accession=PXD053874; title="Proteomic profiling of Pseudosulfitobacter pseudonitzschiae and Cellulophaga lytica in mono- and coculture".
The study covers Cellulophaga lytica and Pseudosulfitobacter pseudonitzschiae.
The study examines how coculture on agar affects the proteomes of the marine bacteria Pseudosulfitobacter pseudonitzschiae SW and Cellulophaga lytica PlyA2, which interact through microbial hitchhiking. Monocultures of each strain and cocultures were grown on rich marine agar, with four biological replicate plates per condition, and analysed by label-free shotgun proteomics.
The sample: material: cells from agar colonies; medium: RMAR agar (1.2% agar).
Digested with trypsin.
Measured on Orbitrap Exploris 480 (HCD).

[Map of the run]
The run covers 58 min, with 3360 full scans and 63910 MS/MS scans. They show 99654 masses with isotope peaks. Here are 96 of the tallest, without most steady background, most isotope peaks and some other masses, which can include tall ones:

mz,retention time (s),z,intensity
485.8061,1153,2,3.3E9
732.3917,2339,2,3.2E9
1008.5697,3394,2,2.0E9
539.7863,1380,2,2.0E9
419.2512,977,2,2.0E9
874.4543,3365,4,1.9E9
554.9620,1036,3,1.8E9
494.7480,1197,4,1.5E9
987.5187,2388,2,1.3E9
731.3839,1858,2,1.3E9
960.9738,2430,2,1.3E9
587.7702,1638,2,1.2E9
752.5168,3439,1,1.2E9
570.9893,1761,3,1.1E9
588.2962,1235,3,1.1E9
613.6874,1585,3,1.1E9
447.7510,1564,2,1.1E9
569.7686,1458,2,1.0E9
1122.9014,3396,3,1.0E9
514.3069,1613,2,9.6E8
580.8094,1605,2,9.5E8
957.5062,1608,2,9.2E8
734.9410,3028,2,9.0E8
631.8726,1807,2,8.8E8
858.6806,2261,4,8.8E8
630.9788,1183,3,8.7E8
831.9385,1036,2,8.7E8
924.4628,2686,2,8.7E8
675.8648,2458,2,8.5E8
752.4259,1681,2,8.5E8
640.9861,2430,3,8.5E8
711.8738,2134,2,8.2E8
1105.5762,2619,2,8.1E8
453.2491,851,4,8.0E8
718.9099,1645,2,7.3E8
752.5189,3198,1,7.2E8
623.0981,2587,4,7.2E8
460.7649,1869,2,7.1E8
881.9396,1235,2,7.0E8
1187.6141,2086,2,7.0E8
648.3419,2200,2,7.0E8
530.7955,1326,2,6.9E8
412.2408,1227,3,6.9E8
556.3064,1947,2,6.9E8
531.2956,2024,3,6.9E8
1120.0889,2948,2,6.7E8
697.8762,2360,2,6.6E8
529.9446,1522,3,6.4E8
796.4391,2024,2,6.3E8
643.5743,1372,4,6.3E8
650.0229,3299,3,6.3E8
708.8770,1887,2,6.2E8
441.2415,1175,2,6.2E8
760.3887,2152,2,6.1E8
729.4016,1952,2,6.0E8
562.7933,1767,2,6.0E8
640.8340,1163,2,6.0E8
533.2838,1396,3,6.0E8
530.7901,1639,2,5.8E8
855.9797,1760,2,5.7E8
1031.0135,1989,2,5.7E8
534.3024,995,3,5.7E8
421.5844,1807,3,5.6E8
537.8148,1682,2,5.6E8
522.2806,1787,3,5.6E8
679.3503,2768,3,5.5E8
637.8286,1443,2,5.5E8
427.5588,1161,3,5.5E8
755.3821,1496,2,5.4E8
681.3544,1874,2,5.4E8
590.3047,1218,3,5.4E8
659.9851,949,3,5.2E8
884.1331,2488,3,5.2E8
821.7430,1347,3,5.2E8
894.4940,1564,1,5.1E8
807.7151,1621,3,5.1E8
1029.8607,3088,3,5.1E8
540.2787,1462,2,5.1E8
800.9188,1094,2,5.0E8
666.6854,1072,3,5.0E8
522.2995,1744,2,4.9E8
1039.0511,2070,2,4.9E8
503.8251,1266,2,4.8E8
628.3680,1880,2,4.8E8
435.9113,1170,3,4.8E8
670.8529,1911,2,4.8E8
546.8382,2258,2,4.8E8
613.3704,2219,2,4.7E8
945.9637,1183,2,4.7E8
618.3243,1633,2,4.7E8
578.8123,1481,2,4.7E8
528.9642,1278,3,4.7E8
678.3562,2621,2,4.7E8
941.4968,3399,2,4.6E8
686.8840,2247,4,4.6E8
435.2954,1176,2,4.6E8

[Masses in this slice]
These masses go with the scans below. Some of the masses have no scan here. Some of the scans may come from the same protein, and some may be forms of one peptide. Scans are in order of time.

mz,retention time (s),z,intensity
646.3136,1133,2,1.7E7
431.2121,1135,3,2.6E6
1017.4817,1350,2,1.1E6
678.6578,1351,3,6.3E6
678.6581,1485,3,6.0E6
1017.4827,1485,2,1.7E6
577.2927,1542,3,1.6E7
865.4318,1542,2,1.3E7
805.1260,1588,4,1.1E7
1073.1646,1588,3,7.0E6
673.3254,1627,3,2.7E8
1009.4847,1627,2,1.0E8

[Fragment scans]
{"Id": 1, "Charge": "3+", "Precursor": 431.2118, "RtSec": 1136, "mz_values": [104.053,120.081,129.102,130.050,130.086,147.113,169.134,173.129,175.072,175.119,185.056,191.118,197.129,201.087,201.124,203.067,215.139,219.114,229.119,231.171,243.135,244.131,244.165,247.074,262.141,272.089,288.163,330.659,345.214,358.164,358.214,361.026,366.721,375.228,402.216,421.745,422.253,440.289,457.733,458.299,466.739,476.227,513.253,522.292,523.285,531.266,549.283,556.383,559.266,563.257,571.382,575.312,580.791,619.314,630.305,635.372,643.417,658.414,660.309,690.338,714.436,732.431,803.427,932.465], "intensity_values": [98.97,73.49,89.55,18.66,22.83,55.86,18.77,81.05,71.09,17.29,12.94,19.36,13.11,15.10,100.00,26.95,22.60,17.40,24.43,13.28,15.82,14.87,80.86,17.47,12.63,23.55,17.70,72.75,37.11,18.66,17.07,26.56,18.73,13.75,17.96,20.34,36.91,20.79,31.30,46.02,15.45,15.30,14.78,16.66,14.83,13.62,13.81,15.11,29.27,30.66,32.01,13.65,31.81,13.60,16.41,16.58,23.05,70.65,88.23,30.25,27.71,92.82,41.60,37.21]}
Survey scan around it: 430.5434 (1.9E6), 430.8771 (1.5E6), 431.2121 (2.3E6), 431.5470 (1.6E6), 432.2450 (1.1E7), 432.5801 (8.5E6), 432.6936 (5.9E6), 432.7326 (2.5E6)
Putative peptide: MDIELDDKNAK [99%]
Assignments: Imm-M at 104.053, y1-H2O+ at 129.102, y1-NH3+ at 130.086, y1+ at 147.113, y2-NH3+ at 201.124, b2+ at 247.074, y5++ at 288.163, internal DIE at 358.164, y7++ at 402.216, y8-H2O++ at 457.733, y8++ at 466.739, y9++ at 523.285, y5+ at 575.312, y10++ at 580.791, y6+ at 690.338, y7+ at 803.427, y8+ at 932.465
Another precursor seems to contribute: DSSLLTPK, charge 2, m/z 430.74; its peaks: b2+ at 203.067, y2+ at 244.165, y3+ at 345.214, y4+ at 458.299, y5+ at 571.382, y6+ at 658.414

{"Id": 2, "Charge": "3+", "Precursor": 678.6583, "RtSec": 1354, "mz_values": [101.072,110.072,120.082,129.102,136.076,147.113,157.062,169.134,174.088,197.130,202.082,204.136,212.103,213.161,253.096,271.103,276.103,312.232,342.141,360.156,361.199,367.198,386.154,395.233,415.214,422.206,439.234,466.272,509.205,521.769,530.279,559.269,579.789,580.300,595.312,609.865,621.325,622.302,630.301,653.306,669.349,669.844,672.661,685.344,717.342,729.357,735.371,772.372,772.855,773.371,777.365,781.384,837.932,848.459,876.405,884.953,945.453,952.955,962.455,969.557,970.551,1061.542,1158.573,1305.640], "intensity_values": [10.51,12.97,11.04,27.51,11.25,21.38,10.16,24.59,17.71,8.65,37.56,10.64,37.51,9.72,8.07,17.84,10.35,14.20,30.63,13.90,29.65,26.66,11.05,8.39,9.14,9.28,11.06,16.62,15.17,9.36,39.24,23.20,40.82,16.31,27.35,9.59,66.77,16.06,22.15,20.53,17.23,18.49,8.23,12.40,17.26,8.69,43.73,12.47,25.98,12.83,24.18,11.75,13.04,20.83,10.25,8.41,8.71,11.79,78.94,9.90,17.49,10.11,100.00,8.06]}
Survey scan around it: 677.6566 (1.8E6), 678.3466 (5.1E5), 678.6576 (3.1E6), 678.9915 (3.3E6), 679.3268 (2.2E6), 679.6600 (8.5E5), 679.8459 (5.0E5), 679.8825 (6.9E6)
Putative peptide: NSSALQGAM[Oxidation]PVGQFAGSHMK [99%]
Assignments: Imm-Q at 101.072, Imm-H at 110.072, Imm-F at 120.082, y1-H2O+ at 129.102, y1+ at 147.113, internal PV-CO at 169.134, a2+ at 174.088, internal PV at 197.130, b2+ at 202.082, b3-H2O+ at 271.103, internal GAM[Oxidation] at 276.103, b4-H2O+ at 342.141, b4+ at 360.156, y3+ at 415.214, y5+ at 559.269, y11++ at 579.789, y6+ at 630.301, y12++ at 653.306, p-H2O+++ at 672.661, y14-CH4SO++ at 685.344, y14++ at 717.342, b8+ at 729.357, y15-H2O++ at 772.372, y15-NH3++ at 772.855, y7+ at 777.365, b9+ at 876.405, y9+ at 962.455, y11+ at 1158.573

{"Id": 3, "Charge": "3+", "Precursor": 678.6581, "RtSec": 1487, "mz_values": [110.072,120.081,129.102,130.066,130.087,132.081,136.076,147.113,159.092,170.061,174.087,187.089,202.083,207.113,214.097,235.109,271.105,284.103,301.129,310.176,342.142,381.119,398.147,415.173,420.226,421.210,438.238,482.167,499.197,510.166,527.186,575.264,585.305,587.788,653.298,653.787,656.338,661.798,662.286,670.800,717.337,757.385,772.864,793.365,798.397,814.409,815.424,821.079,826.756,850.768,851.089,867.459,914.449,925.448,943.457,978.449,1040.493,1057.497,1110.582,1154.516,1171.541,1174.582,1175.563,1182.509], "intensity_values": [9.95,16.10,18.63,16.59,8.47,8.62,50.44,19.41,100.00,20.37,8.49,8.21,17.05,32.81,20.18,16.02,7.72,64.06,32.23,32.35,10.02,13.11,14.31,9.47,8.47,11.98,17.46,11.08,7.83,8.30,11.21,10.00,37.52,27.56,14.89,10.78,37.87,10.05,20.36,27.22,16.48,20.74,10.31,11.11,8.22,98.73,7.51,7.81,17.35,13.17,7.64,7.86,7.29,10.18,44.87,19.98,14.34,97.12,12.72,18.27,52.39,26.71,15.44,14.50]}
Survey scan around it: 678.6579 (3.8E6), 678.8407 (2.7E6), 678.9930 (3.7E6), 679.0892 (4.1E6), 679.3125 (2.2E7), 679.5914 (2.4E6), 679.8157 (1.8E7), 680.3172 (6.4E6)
The same precursor as scan 2, but 2 min later. A modification may sit on another residue here, which would move the fragments between the two sites. Recurring here: scan 2's b2+, y1+ and y14++.
Putative peptide: NSSALQGAMPVGQFAGSHM[Oxidation]K [90%]
Assignments: Imm-H at 110.072, Imm-F at 120.081, y1-H2O+ at 129.102, y1-NH3+ at 130.087, y1+ at 147.113, a2+ at 174.087, b2+ at 202.083, b3-H2O+ at 271.105, b4-H2O+ at 342.142, y5+ at 575.264, y11++ at 587.788, y14++ at 717.337, y7+ at 793.365, y9-CH4SO+ at 914.449, y9+ at 978.449

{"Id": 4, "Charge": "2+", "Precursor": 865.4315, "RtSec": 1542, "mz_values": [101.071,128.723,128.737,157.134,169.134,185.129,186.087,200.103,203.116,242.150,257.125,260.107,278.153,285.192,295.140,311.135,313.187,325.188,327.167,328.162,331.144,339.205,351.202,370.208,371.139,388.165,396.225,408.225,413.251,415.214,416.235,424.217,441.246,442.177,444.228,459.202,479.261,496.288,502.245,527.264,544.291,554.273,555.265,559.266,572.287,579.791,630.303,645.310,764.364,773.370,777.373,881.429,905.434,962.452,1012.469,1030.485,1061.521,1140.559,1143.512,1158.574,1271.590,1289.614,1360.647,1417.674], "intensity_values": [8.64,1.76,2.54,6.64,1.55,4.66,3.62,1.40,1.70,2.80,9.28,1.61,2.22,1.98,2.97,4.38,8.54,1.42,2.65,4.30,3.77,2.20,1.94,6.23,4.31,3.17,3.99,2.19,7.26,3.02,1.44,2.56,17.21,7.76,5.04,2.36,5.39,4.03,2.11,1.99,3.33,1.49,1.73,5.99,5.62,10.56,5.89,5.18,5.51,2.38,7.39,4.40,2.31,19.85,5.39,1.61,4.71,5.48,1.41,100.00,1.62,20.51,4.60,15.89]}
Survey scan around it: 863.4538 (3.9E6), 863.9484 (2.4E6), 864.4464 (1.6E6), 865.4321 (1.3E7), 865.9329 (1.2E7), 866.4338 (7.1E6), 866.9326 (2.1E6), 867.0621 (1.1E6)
Compared with scan 2, the neutral mass is about 304.10 Da lighter. Shared peaks include that scan's y3+, y5+, y6+, y7+, y9+, y11+ and y11++. Shifted by that mass: that scan's b9+ to 572.287 (b6+ here).
Putative peptide: ALQGAMPVGQFAGSHMK [99%]
Assignments: Imm-Q at 101.071, a2+ at 157.134, b2+ at 185.129, internal QG at 186.087, internal LQ at 242.150, internal QGA at 257.125, internal GAM at 260.107, y2+ at 278.153, a3+ at 285.192, b3+ at 313.187, b4+ at 370.208, internal QGAM at 388.165, a5+ at 413.251, y3+ at 415.214, b5-NH3+ at 424.217, b5+ at 441.246, y4+ at 502.245, a6+ at 544.291, b6-H2O+ at 554.273, b6-NH3+ at 555.265, y5+ at 559.266, b6+ at 572.287, y11++ at 579.791, y6+ at 630.303, y12++ at 645.310, y15-H2O++ at 764.364, y15++ at 773.370, y7+ at 777.373, y8+ at 905.434, y9+ at 962.452, y10+ at 1061.521, y11-H2O+ at 1140.559, y11+ at 1158.574, y12+ at 1289.614, y13+ at 1360.647, y14+ at 1417.674

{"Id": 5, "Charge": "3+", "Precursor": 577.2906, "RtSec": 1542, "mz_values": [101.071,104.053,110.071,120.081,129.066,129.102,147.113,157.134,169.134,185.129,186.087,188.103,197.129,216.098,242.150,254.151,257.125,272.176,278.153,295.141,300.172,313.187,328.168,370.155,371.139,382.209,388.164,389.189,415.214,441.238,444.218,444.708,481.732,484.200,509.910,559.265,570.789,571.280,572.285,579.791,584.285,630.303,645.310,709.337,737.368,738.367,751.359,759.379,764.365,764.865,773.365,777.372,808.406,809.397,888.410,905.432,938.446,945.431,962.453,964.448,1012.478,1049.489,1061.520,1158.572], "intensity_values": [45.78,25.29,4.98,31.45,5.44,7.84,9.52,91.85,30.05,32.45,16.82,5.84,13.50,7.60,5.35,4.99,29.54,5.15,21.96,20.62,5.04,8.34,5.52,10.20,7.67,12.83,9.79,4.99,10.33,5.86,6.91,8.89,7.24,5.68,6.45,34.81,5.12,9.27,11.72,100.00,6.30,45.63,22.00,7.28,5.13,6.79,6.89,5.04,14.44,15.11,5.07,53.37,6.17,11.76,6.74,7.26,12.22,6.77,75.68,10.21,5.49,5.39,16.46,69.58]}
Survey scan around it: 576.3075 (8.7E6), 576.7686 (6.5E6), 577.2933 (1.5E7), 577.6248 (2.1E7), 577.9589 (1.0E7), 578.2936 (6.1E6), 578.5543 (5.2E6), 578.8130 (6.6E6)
The same neutral mass as scan 4, at another charge and at about the same time. The peaks in common include scan 4's y7+, y8+, y9+, y10+, y11+, y11++, y12++ and y15++.
Putative peptide: ALQGAMPVGQFAGSHMK [99%]
Assignments: Imm-Q at 101.071, Imm-M at 104.053, Imm-H at 110.071, Imm-F at 120.081, internal GA at 129.066, y1-H2O+ at 129.102, y1+ at 147.113, a2+ at 157.134, internal PV-CO at 169.134, b2+ at 185.129, internal QG at 186.087, internal PV at 197.129, internal AGS at 216.098, internal LQ at 242.150, internal PVG at 254.151, internal QGA at 257.125, y2+ at 278.153, b3+ at 313.187, internal MPV at 328.168, internal PVGQ at 382.209, internal QGAM at 388.164, y7++ at 389.189, y3+ at 415.214, y8-H2O++ at 444.218, y8-NH3++ at 444.708, y9++ at 481.732, y5+ at 559.265, y11-H2O++ at 570.789, p-H2O+++ at 571.280, b6+ at 572.285, y11++ at 579.791, y6+ at 630.303, y12++ at 645.310, y14++ at 709.337, y15-H2O++ at 764.365, y15-H2O++ isotope at 764.865, y15++ at 773.365, y7+ at 777.372, b9-NH3+ at 808.406, y8-NH3+ at 888.410, y8+ at 905.432, y9-NH3+ at 945.431, y9+ at 962.453, y10+ at 1061.520, y11+ at 1158.572

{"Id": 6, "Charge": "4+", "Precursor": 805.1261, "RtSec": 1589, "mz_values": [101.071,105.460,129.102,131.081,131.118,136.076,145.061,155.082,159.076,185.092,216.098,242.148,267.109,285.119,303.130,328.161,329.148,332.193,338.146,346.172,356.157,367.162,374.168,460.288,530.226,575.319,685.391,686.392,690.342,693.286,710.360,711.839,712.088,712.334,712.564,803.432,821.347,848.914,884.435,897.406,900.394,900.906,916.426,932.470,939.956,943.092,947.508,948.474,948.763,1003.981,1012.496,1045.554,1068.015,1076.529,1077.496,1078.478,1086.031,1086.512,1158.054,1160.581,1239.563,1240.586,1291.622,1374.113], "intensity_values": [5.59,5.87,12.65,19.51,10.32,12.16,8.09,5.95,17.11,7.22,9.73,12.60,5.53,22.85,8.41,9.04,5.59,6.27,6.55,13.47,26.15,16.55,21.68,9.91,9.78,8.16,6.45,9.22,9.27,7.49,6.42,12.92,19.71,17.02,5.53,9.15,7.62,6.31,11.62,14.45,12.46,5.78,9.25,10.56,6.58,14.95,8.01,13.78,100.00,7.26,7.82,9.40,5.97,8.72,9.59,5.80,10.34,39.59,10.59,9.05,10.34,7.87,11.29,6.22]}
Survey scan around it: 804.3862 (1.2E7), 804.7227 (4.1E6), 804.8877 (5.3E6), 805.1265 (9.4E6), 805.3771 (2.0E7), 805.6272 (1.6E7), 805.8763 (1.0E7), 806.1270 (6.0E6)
Against scan 1, the neutral mass is about 1925.86 Da heavier. The peaks in common include that scan's y5+, y6+, y7+ and y8+.
Putative peptide: SASGAPGPDYYQQQANYKMDIELDDKNAK [99%]
Assignments: Imm-Q at 101.071, y1-H2O+ at 129.102, a2+ at 131.081, Imm-Y at 136.076, internal SG at 145.061, internal PG at 155.082, b2+ at 159.076, internal ASG at 216.098, b4-H2O+ at 285.119, b4+ at 303.130, internal QQA at 328.161, y3+ at 332.193, a5+ at 346.172, b5-H2O+ at 356.157, internal PGPD at 367.162, b5+ at 374.168, y4+ at 460.288, internal PGPDY at 530.226, y5+ at 575.319, y6+ at 690.342, internal PGPDYY at 693.286, y12++ at 710.360, y7+ at 803.432, y14++ at 848.914, y15++ at 884.435, y23+++ at 916.426, y8+ at 932.470, y16-NH3++ at 939.956, y17-NH3++ at 1003.981, y17++ at 1012.496, y9+ at 1045.554, y18-NH3++ at 1068.015, y18++ at 1076.529, y19++ at 1158.054, y10+ at 1160.581, y11+ at 1291.622

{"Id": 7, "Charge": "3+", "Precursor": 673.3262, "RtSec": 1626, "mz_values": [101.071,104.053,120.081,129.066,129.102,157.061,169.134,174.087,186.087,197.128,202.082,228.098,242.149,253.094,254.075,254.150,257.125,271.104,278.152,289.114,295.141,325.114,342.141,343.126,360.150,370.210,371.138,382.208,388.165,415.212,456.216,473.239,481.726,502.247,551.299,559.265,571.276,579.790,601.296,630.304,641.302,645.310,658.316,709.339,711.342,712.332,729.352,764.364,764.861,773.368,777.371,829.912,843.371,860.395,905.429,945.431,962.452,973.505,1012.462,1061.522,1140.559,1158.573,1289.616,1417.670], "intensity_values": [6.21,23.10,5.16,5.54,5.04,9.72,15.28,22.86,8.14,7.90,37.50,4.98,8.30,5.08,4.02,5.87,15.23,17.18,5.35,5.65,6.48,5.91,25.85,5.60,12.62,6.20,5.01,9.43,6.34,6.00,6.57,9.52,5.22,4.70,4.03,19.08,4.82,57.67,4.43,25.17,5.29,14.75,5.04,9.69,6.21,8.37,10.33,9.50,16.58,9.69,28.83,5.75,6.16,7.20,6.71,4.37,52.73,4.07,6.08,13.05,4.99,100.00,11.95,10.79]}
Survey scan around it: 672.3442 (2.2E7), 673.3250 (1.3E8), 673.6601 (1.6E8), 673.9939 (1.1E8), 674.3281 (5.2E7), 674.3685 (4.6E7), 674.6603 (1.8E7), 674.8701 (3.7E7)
Against scan 3, this peptide measures about 16.00 Da lighter. The peaks in common include scan 3's b2+. Moved by the same mass, divided by the ion's charge: that scan's y5+ to 559.265, y7+ to 777.371, y9+ to 962.452, y11++ to 579.790, y14++ to 709.339.
Putative peptide: NSSALQGAMPVGQFAGSHMK [99%]
Assignments: Imm-Q at 101.071, Imm-M at 104.053, Imm-F at 120.081, internal GA at 129.066, y1-H2O+ at 129.102, internal PV-CO at 169.134, a2+ at 174.087, internal QG at 186.087, internal PV at 197.128, b2+ at 202.082, internal LQ at 242.149, internal PVG at 254.150, internal QGA at 257.125, b3-H2O+ at 271.104, y2+ at 278.152, b3+ at 289.114, b4-H2O+ at 342.141, b4-NH3+ at 343.126, b4+ at 360.150, internal ALQG at 370.210, internal PVGQ at 382.208, internal QGAM at 388.165, y3+ at 415.212, b5+ at 473.239, y9++ at 481.726, y4+ at 502.247, y5+ at 559.265, y11-NH3++ at 571.276, y11++ at 579.790, b6+ at 601.296, y6+ at 630.304, y12++ at 645.310, b7+ at 658.316, y14++ at 709.339, b8-H2O+ at 711.342, b8-NH3+ at 712.332, b8+ at 729.352, y15-H2O++ at 764.364, y15-NH3++ at 764.861, y15++ at 773.368, y7+ at 777.371, y16++ at 829.912, b9-NH3+ at 843.371, b9+ at 860.395, y8+ at 905.429, y9-NH3+ at 945.431, y9+ at 962.452, y10+ at 1061.522, y11-H2O+ at 1140.559, y11+ at 1158.573, y12+ at 1289.616, y14+ at 1417.670

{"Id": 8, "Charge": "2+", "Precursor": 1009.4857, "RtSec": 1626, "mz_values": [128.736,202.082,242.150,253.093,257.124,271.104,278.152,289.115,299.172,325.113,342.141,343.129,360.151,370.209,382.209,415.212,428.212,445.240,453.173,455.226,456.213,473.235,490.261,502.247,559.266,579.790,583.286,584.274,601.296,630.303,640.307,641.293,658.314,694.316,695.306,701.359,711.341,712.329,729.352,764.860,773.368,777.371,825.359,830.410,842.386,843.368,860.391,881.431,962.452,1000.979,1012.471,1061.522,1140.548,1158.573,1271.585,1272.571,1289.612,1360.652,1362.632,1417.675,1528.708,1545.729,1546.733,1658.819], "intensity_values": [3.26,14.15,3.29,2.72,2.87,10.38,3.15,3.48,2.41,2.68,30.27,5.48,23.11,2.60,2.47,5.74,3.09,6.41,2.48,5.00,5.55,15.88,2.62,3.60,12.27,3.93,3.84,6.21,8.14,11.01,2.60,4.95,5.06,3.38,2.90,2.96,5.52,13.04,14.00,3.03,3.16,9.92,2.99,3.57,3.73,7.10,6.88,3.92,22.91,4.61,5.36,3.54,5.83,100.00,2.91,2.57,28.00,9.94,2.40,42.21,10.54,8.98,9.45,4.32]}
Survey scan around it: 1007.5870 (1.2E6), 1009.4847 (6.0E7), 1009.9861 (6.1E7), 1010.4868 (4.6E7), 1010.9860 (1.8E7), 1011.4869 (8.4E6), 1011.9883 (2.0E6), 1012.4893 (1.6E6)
Same neutral mass as scan 7, at another charge and at about the same time. Shared peaks include that scan's y7+, y9+, y10+, y11+, y11++, y12+, y14+ and y15++.
Putative peptide: NSSALQGAMPVGQFAGSHMK [99%]
Assignments: b2+ at 202.082, internal LQ at 242.150, internal QGA at 257.124, b3-H2O+ at 271.104, y2+ at 278.152, b3+ at 289.115, internal LQG at 299.172, b4-H2O+ at 342.141, b4+ at 360.151, internal ALQG at 370.209, internal PVGQ at 382.209, y3+ at 415.212, a5+ at 445.240, b5-H2O+ at 455.226, b5-NH3+ at 456.213, b5+ at 473.235, y4+ at 502.247, y5+ at 559.266, y11++ at 579.790, b6-H2O+ at 583.286, b6-NH3+ at 584.274, b6+ at 601.296, y6+ at 630.303, b7-H2O+ at 640.307, b7-NH3+ at 641.293, b7+ at 658.314, a8+ at 701.359, b8-H2O+ at 711.341, b8-NH3+ at 712.329, b8+ at 729.352, y15-NH3++ at 764.860, y15++ at 773.368, y7+ at 777.371, b9-H2O+ at 842.386, b9-NH3+ at 843.368, b9+ at 860.391, y9+ at 962.452, y10+ at 1061.522, y11+ at 1158.573, y12+ at 1289.612, y13+ at 1360.652, y14+ at 1417.675, y15-NH3+ at 1528.708, y15+ at 1545.729, y15+ isotope at 1546.733, y16+ at 1658.819

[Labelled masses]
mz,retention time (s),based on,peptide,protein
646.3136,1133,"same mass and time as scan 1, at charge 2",MDIELDDKNAK,Putative aminopeptidase (F0RAP3)
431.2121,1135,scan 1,MDIELDDKNAK,Putative aminopeptidase (F0RAP3)
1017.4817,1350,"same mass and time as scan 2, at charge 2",NSSALQGAM[Oxidation]PVGQFAGSHMK,Putative aminopeptidase (F0RAP3)
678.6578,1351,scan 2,NSSALQGAM[Oxidation]PVGQFAGSHMK,Putative aminopeptidase (F0RAP3)
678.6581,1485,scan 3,NSSALQGAMPVGQFAGSHM[Oxidation]K,Putative aminopeptidase (F0RAP3)
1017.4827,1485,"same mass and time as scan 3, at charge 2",NSSALQGAMPVGQFAGSHM[Oxidation]K,Putative aminopeptidase (F0RAP3)
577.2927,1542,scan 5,ALQGAMPVGQFAGSHMK,Putative aminopeptidase (F0RAP3)
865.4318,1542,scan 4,ALQGAMPVGQFAGSHMK,Putative aminopeptidase (F0RAP3)
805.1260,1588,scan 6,SASGAPGPDYYQQQANYKMDIELDDKNAK,Putative aminopeptidase (F0RAP3)
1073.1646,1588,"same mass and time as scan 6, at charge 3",SASGAPGPDYYQQQANYKMDIELDDKNAK,Putative aminopeptidase (F0RAP3)
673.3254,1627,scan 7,NSSALQGAMPVGQFAGSHMK,Putative aminopeptidase (F0RAP3)
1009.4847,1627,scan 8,NSSALQGAMPVGQFAGSHMK,Putative aminopeptidase (F0RAP3)

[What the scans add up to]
- Scans 1, 2, 3, 4, 5, 6, 7 and 8: 4 peptides of Putative aminopeptidase (Celly_0601, F0RAP3). These scans cover residues 53-81 and 120-139 of its 769 residues.